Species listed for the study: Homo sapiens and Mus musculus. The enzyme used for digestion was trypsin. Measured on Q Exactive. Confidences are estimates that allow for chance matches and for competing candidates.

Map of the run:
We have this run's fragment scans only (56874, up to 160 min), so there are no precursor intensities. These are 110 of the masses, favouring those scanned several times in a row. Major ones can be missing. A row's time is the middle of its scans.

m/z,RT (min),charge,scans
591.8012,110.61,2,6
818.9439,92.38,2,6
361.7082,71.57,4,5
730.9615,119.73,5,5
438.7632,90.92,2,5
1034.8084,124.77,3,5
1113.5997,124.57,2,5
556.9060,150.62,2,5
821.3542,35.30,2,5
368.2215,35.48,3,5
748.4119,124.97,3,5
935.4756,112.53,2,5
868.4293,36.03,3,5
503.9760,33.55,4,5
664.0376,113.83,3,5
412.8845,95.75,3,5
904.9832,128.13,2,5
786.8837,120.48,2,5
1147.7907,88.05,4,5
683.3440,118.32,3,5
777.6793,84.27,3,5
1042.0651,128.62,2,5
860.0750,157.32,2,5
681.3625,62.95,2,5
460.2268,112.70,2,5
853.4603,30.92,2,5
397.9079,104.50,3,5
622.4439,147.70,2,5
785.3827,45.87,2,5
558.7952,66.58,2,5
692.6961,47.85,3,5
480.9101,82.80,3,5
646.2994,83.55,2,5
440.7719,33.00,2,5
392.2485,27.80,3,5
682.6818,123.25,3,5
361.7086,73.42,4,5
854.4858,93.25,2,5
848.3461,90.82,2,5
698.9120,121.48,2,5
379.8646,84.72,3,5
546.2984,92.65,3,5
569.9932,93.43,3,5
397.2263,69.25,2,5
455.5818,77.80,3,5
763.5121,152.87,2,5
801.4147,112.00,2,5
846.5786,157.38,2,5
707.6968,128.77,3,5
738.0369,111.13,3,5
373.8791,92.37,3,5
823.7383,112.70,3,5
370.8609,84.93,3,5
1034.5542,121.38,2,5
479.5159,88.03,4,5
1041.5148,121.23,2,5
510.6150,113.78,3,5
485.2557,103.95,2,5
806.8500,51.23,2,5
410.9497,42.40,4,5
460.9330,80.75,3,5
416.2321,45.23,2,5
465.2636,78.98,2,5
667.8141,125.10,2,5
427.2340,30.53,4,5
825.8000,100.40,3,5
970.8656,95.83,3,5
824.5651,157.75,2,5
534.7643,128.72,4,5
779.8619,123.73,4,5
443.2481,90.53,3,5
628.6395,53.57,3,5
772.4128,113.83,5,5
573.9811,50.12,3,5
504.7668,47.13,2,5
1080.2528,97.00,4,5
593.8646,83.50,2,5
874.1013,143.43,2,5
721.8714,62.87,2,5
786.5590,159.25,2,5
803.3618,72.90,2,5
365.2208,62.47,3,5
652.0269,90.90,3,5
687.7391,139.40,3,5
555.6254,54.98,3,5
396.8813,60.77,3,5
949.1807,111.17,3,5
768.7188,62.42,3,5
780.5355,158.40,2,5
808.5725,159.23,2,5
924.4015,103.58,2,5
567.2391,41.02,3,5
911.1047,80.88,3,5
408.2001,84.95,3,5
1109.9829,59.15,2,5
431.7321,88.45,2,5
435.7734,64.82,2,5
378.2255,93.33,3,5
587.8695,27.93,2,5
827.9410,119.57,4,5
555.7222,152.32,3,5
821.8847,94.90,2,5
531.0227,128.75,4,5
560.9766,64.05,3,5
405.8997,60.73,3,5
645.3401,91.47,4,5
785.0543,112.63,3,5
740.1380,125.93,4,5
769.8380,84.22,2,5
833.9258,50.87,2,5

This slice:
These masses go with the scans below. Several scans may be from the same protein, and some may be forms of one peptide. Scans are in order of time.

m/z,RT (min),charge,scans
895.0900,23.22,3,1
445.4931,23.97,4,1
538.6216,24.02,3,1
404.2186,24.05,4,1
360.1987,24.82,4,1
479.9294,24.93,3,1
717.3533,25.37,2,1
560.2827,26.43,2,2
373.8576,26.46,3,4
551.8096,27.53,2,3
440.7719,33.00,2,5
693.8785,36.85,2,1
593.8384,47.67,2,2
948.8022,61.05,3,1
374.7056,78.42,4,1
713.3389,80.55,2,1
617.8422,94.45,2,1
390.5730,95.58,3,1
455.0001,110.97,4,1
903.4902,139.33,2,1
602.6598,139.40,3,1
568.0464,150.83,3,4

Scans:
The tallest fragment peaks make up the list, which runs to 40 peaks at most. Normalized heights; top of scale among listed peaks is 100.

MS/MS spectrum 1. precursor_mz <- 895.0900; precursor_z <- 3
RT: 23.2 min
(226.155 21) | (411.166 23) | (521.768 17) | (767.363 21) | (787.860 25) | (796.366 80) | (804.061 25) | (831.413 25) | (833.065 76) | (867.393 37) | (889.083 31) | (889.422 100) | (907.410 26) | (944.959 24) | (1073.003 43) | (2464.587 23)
Fragment ions: 907.410 -> y9, 1073.003 -> y20^2+, 804.061 -> y22^3+, 833.065 -> y23^3+, 867.393 -> b8, 767.363 -> b14^2+, 831.413 -> b15^2+, 889.083 -> precursor-H2O^3+, 226.155 -> internal-PK
Interpretation: ADSHKEQAPKPSEQKDSEQGSGQSK, probability 90%
Source protein: Protein PRRC2B (PRRC2B, Q5JSZ5)

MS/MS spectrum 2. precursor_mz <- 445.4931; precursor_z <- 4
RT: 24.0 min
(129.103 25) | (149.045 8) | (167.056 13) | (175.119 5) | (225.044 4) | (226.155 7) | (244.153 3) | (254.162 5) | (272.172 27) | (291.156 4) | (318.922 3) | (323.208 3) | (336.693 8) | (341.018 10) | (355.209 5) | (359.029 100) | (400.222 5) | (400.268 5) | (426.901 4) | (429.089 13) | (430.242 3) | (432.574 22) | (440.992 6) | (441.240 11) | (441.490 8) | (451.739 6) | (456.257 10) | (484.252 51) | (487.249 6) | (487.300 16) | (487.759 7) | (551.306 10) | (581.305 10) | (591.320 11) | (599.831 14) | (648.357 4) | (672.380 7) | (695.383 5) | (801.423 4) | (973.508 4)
Fragment ions: 175.119 -> y1, 272.172 -> y2, 400.268 -> y3, 487.300 -> y4, 244.153 -> y4^2+, 672.380 -> y6, 336.693 -> y6^2+, 801.423 -> y7, 451.739 -> y8^2+, 973.508 -> y9, 551.306 -> y10^2+, 599.831 -> y11^2+, 400.222 -> y11^3+, 648.357 -> y12^2+, 432.574 -> y12^3+, 254.162 -> b2, 355.209 -> b3, 484.252 -> b4, 581.305 -> b5, 291.156 -> b5^2+, 591.320 -> y11-NH3^2+, 430.242 -> b8-H2O^2+, 456.257 -> a4, 440.992 -> precursor-H2O^4+, 441.240 -> precursor-NH3^4+, 226.155 -> internal-PK, 323.208 -> internal-PPK, 441.490 -> precursor-NH3^4+ 13C
Interpretation: RPTEPPKATEGQSKPR, probability 99%
Source protein: Protein FAM193A (FAM193A, P78312)

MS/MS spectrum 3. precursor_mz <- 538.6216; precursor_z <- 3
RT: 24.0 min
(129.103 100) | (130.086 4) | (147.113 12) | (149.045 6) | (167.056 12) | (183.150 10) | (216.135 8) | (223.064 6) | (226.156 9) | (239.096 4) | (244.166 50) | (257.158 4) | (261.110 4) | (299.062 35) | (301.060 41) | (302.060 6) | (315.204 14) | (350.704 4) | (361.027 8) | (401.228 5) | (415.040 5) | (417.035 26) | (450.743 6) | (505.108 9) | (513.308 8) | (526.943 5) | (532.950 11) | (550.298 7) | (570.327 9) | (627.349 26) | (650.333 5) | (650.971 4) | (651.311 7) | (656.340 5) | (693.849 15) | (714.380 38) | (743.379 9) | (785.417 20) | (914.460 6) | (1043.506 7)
Fragment ions: 147.113 -> y1, 244.166 -> y2, 513.308 -> y5, 257.158 -> y5^2+, 570.327 -> y6, 627.349 -> y7, 714.380 -> y8, 785.417 -> y9, 914.460 -> y10, 1043.506 -> y11, 693.849 -> y14^2+, 743.379 -> y15^2+, 315.204 -> b3, 350.704 -> b6^2+, 450.743 -> b8^2+, 650.333 -> b13^2+, 129.103 -> y1-H2O, 130.086 -> y1-NH3, 226.156 -> y2-H2O, 532.950 -> precursor-NH3^3+, 216.135 -> internal-SK
Interpretation: KVSKQEEASGGPTAPK, probability 99%
Source protein: Vasodilator-stimulated phosphoprotein (VASP, P50552)

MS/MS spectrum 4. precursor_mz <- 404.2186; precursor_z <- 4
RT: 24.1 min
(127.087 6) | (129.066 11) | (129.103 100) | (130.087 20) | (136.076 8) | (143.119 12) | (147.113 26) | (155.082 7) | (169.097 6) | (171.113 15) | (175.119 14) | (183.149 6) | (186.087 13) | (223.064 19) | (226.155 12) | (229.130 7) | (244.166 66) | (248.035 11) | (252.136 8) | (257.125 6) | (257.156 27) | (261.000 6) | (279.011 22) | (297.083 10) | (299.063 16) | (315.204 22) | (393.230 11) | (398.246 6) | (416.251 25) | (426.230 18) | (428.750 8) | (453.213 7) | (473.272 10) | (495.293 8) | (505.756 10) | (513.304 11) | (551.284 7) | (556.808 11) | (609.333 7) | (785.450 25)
Same neutral mass as scan 3, in a different charge state and at about the same time. The peaks in common include scan 3's b3, y1, y2, y5 and y5^2+.
Fragment ions: 147.113 -> y1, 244.166 -> y2, 416.251 -> y4, 513.304 -> y5, 257.156 -> y5^2+, 315.204 -> b3, 551.284 -> b11^2+, 129.103 -> y1-H2O, 130.087 -> y1-NH3, 226.155 -> y2-H2O, 495.293 -> y5-H2O, 609.333 -> y7-H2O
Interpretation: KVSKQEEASGGPTAPK, probability 90%
Source protein: Vasodilator-stimulated phosphoprotein (VASP, P50552)

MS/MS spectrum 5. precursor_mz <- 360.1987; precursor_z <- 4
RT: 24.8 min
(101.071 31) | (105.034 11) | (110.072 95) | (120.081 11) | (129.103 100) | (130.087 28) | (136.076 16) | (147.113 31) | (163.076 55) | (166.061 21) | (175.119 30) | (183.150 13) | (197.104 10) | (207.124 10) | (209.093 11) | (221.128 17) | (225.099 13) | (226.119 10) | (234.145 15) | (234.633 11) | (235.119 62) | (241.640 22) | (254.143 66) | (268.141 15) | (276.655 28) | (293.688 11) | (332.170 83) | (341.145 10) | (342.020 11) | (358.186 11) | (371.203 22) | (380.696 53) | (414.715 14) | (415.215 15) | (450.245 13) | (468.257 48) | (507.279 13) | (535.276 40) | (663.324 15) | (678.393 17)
Fragment ions: 147.113 -> y1, 234.145 -> y2, 371.203 -> y3, 468.257 -> y4, 234.633 -> y4^2+, 678.393 -> y6, 535.276 -> b5, 268.141 -> b5^2+, 332.170 -> b6^2+, 380.696 -> b7^2+, 129.103 -> y1-H2O, 130.087 -> y1-NH3, 450.245 -> y4-H2O, 226.119 -> y4-NH3^2+, 197.104 -> b2-NH3, 507.279 -> a5, 207.124 -> internal-PH-CO, 225.099 -> internal-SH, 235.119 -> internal-PH, 101.071 -> imm(Q), 110.072 -> imm(H)
Interpretation: GRPSHQPPLPHSK, probability 99%
Source protein: Ankyrin repeat and SAM domain-containing protein 6 (ANKS6, Q68DC2)

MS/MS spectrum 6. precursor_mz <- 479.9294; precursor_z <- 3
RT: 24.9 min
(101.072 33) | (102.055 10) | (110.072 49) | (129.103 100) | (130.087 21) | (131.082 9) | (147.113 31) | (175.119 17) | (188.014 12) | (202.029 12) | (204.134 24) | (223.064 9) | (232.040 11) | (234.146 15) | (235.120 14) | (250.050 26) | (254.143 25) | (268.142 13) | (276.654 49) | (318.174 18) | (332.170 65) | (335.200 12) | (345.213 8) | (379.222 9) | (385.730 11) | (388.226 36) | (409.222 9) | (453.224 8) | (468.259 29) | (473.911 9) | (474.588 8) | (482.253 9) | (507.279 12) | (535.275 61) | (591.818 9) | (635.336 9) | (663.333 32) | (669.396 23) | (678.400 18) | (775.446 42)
The same neutral mass as scan 5, at another charge and at about the same time. Shared peaks include that scan's b5, b5^2+, b6^2+, y1, y2, y4 and y6.
Fragment ions: 147.113 -> y1, 234.146 -> y2, 468.259 -> y4, 678.400 -> y6, 775.446 -> y7, 388.226 -> y7^2+, 535.275 -> b5, 268.142 -> b5^2+, 663.333 -> b6, 332.170 -> b6^2+, 129.103 -> y1-H2O, 130.087 -> y1-NH3, 379.222 -> y7-H2O^2+, 507.279 -> a5, 635.336 -> a6, 235.120 -> internal-PH, 101.072 -> imm(Q), 110.072 -> imm(H)
Interpretation: GRPSHQPPLPHSK, probability 99%
Source protein: Ankyrin repeat and SAM domain-containing protein 6 (ANKS6, Q68DC2)

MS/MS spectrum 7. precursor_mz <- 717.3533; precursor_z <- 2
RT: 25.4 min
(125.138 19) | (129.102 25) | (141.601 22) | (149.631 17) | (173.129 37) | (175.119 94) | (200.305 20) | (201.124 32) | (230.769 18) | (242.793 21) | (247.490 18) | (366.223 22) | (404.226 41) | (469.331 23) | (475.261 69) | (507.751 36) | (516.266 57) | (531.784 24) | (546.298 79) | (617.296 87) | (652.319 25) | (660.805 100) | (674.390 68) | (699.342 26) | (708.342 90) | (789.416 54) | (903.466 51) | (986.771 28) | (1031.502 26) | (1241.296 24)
Fragment ions: 175.119 -> y1, 404.226 -> y4, 475.261 -> y5, 546.298 -> y6, 674.390 -> y7, 789.416 -> y8, 903.466 -> y9, 516.266 -> y10^2+, 617.296 -> y12^2+, 660.805 -> y13^2+, 201.124 -> b2, 507.751 -> y10-NH3^2+, 173.129 -> a2, 708.342 -> precursor-H2O^2+
Interpretation: LSSDQNDKAASAAR, probability 99%
Source protein: Lamin-B2 (LMNB2, Q03252)

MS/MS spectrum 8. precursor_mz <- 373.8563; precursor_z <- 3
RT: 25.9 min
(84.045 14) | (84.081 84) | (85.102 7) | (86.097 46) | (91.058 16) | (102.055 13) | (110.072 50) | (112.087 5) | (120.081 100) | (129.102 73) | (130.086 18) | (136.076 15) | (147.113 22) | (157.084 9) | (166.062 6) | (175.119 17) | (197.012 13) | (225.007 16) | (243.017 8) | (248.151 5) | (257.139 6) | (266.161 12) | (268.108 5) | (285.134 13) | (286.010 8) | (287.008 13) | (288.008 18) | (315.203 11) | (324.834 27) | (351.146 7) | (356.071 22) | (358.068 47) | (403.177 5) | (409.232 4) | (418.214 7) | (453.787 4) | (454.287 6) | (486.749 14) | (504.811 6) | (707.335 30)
Fragment ions: 147.113 -> y1, 707.335 -> y6, 418.214 -> y7^2+, 486.749 -> y8^2+, 324.834 -> y8^3+, 285.134 -> b2, 129.102 -> y1-H2O, 130.086 -> y1-NH3, 257.139 -> a2, 84.045 -> imm(E-H2O), 84.081 -> imm(K-NH3), 102.055 -> imm(E), 110.072 -> imm(H), 120.081 -> imm(F), 136.076 -> imm(Y)
Interpretation: FHKPGENYK, probability 99%
Source protein: Glutamine--tRNA ligase (QARS1, P47897)

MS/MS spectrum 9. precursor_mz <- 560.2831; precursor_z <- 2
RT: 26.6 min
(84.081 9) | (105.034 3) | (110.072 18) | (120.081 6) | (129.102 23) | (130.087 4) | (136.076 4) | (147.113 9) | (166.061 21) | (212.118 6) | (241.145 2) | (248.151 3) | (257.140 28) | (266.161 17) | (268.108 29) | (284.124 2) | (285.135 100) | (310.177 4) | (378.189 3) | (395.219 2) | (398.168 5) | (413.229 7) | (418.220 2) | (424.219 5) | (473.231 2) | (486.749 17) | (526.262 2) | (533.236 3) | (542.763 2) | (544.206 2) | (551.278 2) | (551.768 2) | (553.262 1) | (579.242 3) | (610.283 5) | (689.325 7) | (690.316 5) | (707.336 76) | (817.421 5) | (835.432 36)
Same neutral mass as scan 8, at another charge. The peaks in common include that scan's b2, y1, y6, y7^2+ and y8^2+.
Fragment ions: 147.113 -> y1, 310.177 -> y2, 424.219 -> y3, 553.262 -> y4, 610.283 -> y5, 707.336 -> y6, 835.432 -> y7, 418.220 -> y7^2+, 486.749 -> y8^2+, 285.135 -> b2, 413.229 -> b3, 129.102 -> y1-H2O, 130.087 -> y1-NH3, 689.325 -> y6-H2O, 690.316 -> y6-NH3, 817.421 -> y7-H2O, 395.219 -> b3-H2O, 257.140 -> a2, 551.278 -> precursor-H2O^2+, 551.768 -> precursor-NH3^2+, 266.161 -> internal-HK, 284.124 -> internal-PGE, 398.168 -> internal-PGEN, 84.081 -> imm(K-NH3), 110.072 -> imm(H), 120.081 -> imm(F), 136.076 -> imm(Y)
Interpretation: FHKPGENYK, probability 99%
Source protein: Glutamine--tRNA ligase (QARS1, P47897)

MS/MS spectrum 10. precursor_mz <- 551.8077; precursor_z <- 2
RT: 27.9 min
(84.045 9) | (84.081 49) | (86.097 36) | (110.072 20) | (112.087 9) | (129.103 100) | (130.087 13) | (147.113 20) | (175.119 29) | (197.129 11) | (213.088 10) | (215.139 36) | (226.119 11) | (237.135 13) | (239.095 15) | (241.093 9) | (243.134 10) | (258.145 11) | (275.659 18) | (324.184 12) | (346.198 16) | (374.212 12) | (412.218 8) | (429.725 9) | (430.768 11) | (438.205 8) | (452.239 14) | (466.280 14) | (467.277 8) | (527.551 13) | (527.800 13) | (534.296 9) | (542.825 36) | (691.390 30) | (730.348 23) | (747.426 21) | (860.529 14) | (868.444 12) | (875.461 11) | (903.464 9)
Fragment ions: 175.119 -> y1, 466.280 -> y4, 691.390 -> y6, 346.198 -> y6^2+, 903.464 -> y8, 452.239 -> y8^2+, 412.218 -> b4, 84.045 -> imm(Q-NH3), 84.081 -> imm(K-NH3), 112.087 -> imm(R-NH3)
Interpretation: KAPDPQPPPR, probability 90%
Source protein: Protein PRRC2B (PRRC2B, Q5JSZ5)

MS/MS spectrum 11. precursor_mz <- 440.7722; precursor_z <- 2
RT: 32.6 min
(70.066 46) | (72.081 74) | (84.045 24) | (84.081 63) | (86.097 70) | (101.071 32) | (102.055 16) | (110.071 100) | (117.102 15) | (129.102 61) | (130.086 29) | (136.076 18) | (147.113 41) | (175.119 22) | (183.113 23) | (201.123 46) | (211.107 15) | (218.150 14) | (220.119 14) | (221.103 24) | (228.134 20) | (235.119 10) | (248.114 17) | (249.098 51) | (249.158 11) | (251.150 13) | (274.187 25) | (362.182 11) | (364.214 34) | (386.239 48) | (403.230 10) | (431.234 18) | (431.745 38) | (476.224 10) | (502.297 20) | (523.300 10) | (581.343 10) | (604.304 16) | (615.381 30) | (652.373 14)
Fragment ions: 147.113 -> y1, 129.102 -> y1-H2O, 130.086 -> y1-NH3, 84.045 -> imm(Q-NH3), 84.081 -> imm(K-NH3), 86.097 -> imm(L/I), 101.071 -> imm(Q), 110.071 -> imm(H)
Interpretation: KQLNHIK, probability 60%
Source protein: Protein FAM193A (FAM193A, P78312) (or a close relative), if the peptide is right

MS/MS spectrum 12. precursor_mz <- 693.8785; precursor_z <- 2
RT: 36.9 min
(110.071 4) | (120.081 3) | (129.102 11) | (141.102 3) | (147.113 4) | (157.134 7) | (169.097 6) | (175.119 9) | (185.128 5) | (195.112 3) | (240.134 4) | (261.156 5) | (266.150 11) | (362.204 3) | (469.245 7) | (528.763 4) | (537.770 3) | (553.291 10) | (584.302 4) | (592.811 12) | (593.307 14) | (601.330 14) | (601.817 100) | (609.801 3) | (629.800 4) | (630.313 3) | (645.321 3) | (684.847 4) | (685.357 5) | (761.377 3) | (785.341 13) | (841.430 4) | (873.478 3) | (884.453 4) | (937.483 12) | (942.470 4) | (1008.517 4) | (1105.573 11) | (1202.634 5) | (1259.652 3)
Fragment ions: 147.113 -> y1, 261.156 -> y2, 362.204 -> y3, 937.483 -> y8, 469.245 -> y8^2+, 1008.517 -> y9, 1105.573 -> y10, 553.291 -> y10^2+, 1202.634 -> y11, 601.817 -> y11^2+, 185.128 -> b2, 129.102 -> y1-H2O, 592.811 -> y11-H2O^2+, 593.307 -> y11-NH3^2+, 157.134 -> a2, 141.102 -> internal-PA-CO, 169.097 -> internal-PA, 195.112 -> internal-PP, 266.150 -> internal-PPA, 110.071 -> imm(H)
Interpretation: ALPPAPVQNHTNK, probability 99%
Source protein: Protein FAM193A (FAM193A, P78312)

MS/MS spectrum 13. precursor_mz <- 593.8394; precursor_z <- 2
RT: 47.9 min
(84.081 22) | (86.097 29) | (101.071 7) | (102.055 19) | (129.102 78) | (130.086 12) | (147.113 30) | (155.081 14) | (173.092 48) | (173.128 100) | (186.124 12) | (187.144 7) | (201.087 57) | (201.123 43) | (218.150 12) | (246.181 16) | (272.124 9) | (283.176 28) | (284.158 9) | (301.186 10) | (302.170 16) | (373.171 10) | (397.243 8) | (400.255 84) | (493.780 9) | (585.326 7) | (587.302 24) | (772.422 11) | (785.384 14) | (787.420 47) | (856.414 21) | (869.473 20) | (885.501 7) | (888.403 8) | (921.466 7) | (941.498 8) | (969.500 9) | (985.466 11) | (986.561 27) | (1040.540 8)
Fragment ions: 246.181 -> y2, 400.255 -> y4, 772.422 -> y7, 885.501 -> y8, 986.561 -> y9, 493.780 -> y9^2+, 201.123 -> b2, 302.170 -> b3, 787.420 -> b7, 941.498 -> b9, 284.158 -> b3-H2O, 397.243 -> b4-H2O, 173.128 -> a2, 585.326 -> precursor-NH3^2+, 155.081 -> internal-PG, 186.124 -> internal-GK, 283.176 -> internal-PGK, 373.171 -> internal-KED, 84.081 -> imm(K-NH3), 86.097 -> imm(L/I), 102.055 -> imm(E)
Interpretation: TVTLKEDPGKV, probability 99%
Source protein: Glutamine--tRNA ligase (QARS1, P47897)

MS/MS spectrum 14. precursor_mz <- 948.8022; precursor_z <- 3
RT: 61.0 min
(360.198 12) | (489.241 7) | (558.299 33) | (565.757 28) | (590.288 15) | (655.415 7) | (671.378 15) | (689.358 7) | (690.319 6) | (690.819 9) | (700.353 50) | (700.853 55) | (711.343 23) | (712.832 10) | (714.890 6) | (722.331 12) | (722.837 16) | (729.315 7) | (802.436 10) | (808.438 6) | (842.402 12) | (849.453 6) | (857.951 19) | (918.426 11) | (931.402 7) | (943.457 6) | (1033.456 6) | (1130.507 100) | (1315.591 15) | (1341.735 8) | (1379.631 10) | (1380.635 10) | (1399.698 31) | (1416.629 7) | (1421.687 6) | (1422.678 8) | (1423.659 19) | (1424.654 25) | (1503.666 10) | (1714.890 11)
Fragment ions: 360.198 -> y3, 489.241 -> y4, 590.288 -> y5, 689.358 -> y6, 918.426 -> y8, 1033.456 -> y9, 1130.507 -> y10, 565.757 -> y10^2+, 1315.591 -> y12, 1416.629 -> y13, 1503.666 -> y14, 931.402 -> y18^2+, 655.415 -> b6, 1341.735 -> b13, 671.378 -> b13^2+, 714.890 -> b14^2+, 1714.890 -> b17, 857.951 -> b17^2+
Interpretation: KKEGVILTNESAASTGQPDNDVTEGQR, probability 90%
Source protein: RNA cytosine C(5)-methyltransferase NSUN2 (NSUN2, Q08J23)

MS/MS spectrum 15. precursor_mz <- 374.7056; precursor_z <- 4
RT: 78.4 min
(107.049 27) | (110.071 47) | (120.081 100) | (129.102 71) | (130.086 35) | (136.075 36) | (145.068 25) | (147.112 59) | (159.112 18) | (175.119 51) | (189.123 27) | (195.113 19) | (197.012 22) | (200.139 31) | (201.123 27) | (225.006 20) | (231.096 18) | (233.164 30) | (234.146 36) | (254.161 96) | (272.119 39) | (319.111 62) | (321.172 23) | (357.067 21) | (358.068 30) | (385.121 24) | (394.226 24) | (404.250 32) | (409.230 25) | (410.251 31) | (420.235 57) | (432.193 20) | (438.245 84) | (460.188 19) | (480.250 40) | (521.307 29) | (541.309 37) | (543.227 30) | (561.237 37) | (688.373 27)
Fragment ions: 147.112 -> y1, 234.146 -> y2, 404.250 -> y4, 541.309 -> y5, 688.373 -> y6, 394.226 -> y7^2+, 480.250 -> y9^2+, 254.161 -> b2, 438.245 -> b4, 129.102 -> y1-H2O, 130.086 -> y1-NH3, 420.235 -> b4-H2O, 410.251 -> a4, 195.113 -> internal-PP, 201.123 -> internal-IS, 110.071 -> imm(H), 120.081 -> imm(F)
Interpretation: RPPSVGDVFHGISK, probability 99%
Source protein: Protein FAM193A (FAM193A, P78312)

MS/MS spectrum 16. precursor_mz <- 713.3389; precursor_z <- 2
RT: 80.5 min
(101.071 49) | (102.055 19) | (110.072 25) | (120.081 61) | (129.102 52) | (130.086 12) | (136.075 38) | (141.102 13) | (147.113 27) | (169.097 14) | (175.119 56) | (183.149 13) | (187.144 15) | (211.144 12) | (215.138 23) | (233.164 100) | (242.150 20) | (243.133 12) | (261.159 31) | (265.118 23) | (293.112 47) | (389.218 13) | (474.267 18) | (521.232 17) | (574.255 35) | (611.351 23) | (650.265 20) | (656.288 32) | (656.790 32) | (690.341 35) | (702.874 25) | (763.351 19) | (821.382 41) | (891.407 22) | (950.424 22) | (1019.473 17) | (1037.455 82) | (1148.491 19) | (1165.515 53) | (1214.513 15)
Fragment ions: 175.119 -> y1, 474.267 -> y4, 690.341 -> y6, 821.382 -> y7, 950.424 -> y8, 1037.455 -> y9, 1165.515 -> y10, 261.159 -> b2, 389.218 -> b3, 1148.491 -> y10-NH3, 574.255 -> y10-H2O^2+, 233.164 -> a2, 242.150 -> internal-IQ, 101.071 -> imm(Q), 102.055 -> imm(E), 120.081 -> imm(F)
Interpretation: FIQSEMSEAVER, probability 99%
Source protein: Protein PRRC2B (PRRC2B, Q5JSZ5)

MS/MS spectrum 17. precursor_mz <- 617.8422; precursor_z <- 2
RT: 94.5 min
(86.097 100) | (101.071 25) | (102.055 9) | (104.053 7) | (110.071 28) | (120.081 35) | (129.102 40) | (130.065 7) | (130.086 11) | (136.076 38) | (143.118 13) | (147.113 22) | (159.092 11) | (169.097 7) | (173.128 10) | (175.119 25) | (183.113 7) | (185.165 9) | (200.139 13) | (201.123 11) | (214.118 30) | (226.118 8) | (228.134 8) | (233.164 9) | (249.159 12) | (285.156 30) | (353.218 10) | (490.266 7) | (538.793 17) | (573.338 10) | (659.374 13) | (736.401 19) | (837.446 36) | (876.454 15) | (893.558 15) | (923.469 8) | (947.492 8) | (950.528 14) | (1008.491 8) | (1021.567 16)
Fragment ions: 175.119 -> y1, 573.338 -> y5, 736.401 -> y6, 837.446 -> y7, 950.528 -> y8, 1021.567 -> y9, 214.118 -> b2, 285.156 -> b3, 86.097 -> imm(L/I), 102.055 -> imm(E), 136.076 -> imm(Y)
Interpretation: VNALTYGEVLR, probability 99%
Source protein: Engulfment and cell motility protein 3 (ELMO3, Q96BJ8)

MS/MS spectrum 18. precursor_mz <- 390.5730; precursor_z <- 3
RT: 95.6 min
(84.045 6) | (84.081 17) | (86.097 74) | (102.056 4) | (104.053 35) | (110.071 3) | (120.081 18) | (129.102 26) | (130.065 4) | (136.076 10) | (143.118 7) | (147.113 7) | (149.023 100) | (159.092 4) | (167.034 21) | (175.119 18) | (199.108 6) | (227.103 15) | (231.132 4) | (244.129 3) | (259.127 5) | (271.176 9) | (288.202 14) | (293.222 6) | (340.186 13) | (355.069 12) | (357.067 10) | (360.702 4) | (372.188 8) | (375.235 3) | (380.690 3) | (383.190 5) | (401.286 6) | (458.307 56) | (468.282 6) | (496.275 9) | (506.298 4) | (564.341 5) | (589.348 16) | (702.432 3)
Fragment ions: 175.119 -> y1, 288.202 -> y2, 401.286 -> y3, 458.307 -> y4, 589.348 -> y5, 702.432 -> y6, 468.282 -> b4, 271.176 -> y2-NH3, 564.341 -> b5-NH3, 199.108 -> internal-PE-CO, 227.103 -> internal-PE, 340.186 -> internal-PEL, 84.045 -> imm(E-H2O), 84.081 -> imm(K-NH3), 86.097 -> imm(L/I), 102.056 -> imm(E), 104.053 -> imm(M)
Interpretation: LKPELMGLIR, probability 99%
Source protein: Engulfment and cell motility protein 3 (ELMO3, Q96BJ8)

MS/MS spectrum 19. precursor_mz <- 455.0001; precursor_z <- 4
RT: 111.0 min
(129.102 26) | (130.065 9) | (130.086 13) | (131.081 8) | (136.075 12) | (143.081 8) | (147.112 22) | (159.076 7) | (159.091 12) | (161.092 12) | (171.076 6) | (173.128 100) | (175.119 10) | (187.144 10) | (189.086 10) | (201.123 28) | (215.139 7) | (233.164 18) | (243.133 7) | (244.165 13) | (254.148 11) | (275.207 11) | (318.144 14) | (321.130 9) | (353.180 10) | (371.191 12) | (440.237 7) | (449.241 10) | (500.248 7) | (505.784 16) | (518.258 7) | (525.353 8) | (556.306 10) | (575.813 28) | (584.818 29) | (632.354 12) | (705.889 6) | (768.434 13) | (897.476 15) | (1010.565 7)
Fragment ions: 147.112 -> y1, 275.207 -> y2, 525.353 -> y4, 768.434 -> y6, 897.476 -> y7, 449.241 -> y7^2+, 1010.565 -> y8, 505.784 -> y8^2+, 556.306 -> y9^2+, 584.818 -> y10^2+, 201.123 -> b2, 129.102 -> y1-H2O, 130.086 -> y1-NH3, 440.237 -> y7-H2O^2+, 575.813 -> y10-H2O^2+, 632.354 -> y11-H2O^2+, 705.889 -> y12-H2O^2+, 371.191 -> b4-H2O, 518.258 -> b5-H2O, 173.128 -> a2, 131.081 -> internal-GT-CO, 159.076 -> internal-GT, 161.092 -> internal-ST-CO, 171.076 -> internal-ST-H2O, 187.144 -> internal-TL-CO, 189.086 -> internal-ST, 215.139 -> internal-TL, 243.133 -> internal-LE
Interpretation: SISTFLGTLENEHLKK, probability 99%
Source protein: Protein FAM193A (FAM193A, P78312)

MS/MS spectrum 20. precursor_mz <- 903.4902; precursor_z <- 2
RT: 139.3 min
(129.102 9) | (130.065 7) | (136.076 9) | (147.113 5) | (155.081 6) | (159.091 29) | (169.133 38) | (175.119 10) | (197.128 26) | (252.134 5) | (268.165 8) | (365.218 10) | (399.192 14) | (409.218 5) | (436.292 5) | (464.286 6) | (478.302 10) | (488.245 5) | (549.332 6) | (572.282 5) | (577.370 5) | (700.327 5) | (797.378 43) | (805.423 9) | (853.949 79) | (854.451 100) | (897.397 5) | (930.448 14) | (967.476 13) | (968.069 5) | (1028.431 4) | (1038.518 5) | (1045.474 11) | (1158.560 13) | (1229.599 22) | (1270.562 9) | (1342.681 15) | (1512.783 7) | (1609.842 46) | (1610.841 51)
Fragment ions: 175.119 -> y1, 409.218 -> y3, 572.282 -> y4, 930.448 -> y7, 1045.474 -> y8, 1158.560 -> y9, 1229.599 -> y10, 1342.681 -> y11, 1512.783 -> y13, 1609.842 -> y14, 805.423 -> y14^2+, 853.949 -> y15^2+, 197.128 -> b2, 464.286 -> b5, 577.370 -> b6, 169.133 -> a2, 436.292 -> a5, 155.081 -> internal-PG, 252.134 -> internal-PPG, 268.165 -> internal-PGL, 365.218 -> internal-PPGL, 478.302 -> internal-PPGLL, 136.076 -> imm(Y), 854.451 -> y15^2+ 13C, 1610.841 -> y14 13C
Interpretation: VPPGLLALDNMLYFSR, probability 90%
Source protein: Engulfment and cell motility protein 3 (ELMO3, Q96BJ8)

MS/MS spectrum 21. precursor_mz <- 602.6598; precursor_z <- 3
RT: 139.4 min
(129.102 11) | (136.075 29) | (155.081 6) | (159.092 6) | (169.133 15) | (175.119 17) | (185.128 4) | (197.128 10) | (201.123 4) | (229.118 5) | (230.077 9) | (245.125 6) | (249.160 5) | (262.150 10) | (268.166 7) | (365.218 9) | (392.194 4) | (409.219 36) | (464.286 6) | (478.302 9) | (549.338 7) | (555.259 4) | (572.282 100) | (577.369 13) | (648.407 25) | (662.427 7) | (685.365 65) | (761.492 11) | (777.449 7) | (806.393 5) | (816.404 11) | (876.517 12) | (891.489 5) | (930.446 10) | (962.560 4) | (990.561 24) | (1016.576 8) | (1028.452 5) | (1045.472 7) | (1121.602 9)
The same neutral mass as scan 20, at another charge and at about the same time. The peaks in common include that scan's b2, b5, b6, y1, y3, y4, y7 and y8.
Fragment ions: 175.119 -> y1, 262.150 -> y2, 409.219 -> y3, 572.282 -> y4, 685.365 -> y5, 816.404 -> y6, 930.446 -> y7, 1045.472 -> y8, 197.128 -> b2, 464.286 -> b5, 577.369 -> b6, 648.407 -> b7, 761.492 -> b8, 876.517 -> b9, 990.561 -> b10, 1121.602 -> b11, 245.125 -> y2-NH3, 392.194 -> y3-NH3, 555.259 -> y4-NH3, 1028.452 -> y8-NH3, 169.133 -> a2, 962.560 -> a10, 155.081 -> internal-PG, 185.128 -> internal-LA, 201.123 -> internal-LD-CO, 229.118 -> internal-LD, 230.077 -> internal-DN, 268.166 -> internal-PGL, 365.218 -> internal-PPGL, 478.302 -> internal-PPGLL, 549.338 -> internal-PPGLLA, 136.075 -> imm(Y)
Interpretation: VPPGLLALDNMLYFSR, probability 99%
Source protein: Engulfment and cell motility protein 3 (ELMO3, Q96BJ8)

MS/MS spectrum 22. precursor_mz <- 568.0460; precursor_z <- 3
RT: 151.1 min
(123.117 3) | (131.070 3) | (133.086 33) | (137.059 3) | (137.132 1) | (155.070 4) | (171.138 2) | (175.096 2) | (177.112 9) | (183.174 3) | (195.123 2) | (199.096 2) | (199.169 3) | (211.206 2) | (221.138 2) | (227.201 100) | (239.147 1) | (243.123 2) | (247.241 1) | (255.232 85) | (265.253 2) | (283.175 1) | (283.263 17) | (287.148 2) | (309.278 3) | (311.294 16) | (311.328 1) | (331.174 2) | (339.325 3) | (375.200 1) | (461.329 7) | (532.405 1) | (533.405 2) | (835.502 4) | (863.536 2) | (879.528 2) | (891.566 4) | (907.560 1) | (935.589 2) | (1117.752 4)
Fragment ions: no assignments
Interpretation: no peptide assigned

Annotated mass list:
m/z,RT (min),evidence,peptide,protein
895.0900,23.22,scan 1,ADSHKEQAPKPSEQKDSEQGSGQSK,PRRC2B
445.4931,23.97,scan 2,RPTEPPKATEGQSKPR,FAM193A
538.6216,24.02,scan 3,KVSKQEEASGGPTAPK,VASP
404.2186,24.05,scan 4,KVSKQEEASGGPTAPK,VASP
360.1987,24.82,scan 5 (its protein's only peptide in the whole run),GRPSHQPPLPHSK,ANKS6 (rests on one peptide)
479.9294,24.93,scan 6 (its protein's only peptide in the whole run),GRPSHQPPLPHSK,ANKS6 (rests on one peptide)
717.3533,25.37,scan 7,LSSDQNDKAASAAR,LMNB2
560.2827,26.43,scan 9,FHKPGENYK,QARS1
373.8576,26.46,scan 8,FHKPGENYK,QARS1
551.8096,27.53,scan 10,KAPDPQPPPR,PRRC2B
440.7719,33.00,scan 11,KQLNHIK (uncertain),"FAM193A (or a close relative), if the peptide is right"
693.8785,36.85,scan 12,ALPPAPVQNHTNK,FAM193A
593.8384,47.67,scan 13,TVTLKEDPGKV,QARS1
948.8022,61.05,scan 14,KKEGVILTNESAASTGQPDNDVTEGQR,NSUN2
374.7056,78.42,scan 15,RPPSVGDVFHGISK,FAM193A
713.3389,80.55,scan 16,FIQSEMSEAVER,PRRC2B
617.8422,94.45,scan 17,VNALTYGEVLR,ELMO3
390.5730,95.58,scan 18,LKPELMGLIR,ELMO3
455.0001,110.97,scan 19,SISTFLGTLENEHLKK,FAM193A
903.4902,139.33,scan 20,VPPGLLALDNMLYFSR,ELMO3
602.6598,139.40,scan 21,VPPGLLALDNMLYFSR,ELMO3
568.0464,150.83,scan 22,unknown,-

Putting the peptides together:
- Scans 1, 10 and 16: 3 peptides of Protein PRRC2B (PRRC2B, Q5JSZ5). These scans cover residues 447-456, 494-505 and 1711-1735 of its 2229 residues.
- Scans 2, 12, 15 and 19: 4 peptides of Protein FAM193A (FAM193A, P78312). These scans cover residues 47-62, 487-499, 639-652 and 1062-1077 of its 1265 residues. Scan 11 may belong here too.
- Scans 8, 9 and 13: 2 peptides of Glutamine--tRNA ligase (QARS1, P47897). These scans cover residues 231-239 and 765-775 of its 775 residues.
- Scans 17, 18, 20 and 21: 3 peptides of Engulfment and cell motility protein 3 (ELMO3, Q96BJ8). These scans cover residues 361-376, 493-503 and 527-536 of its 720 residues.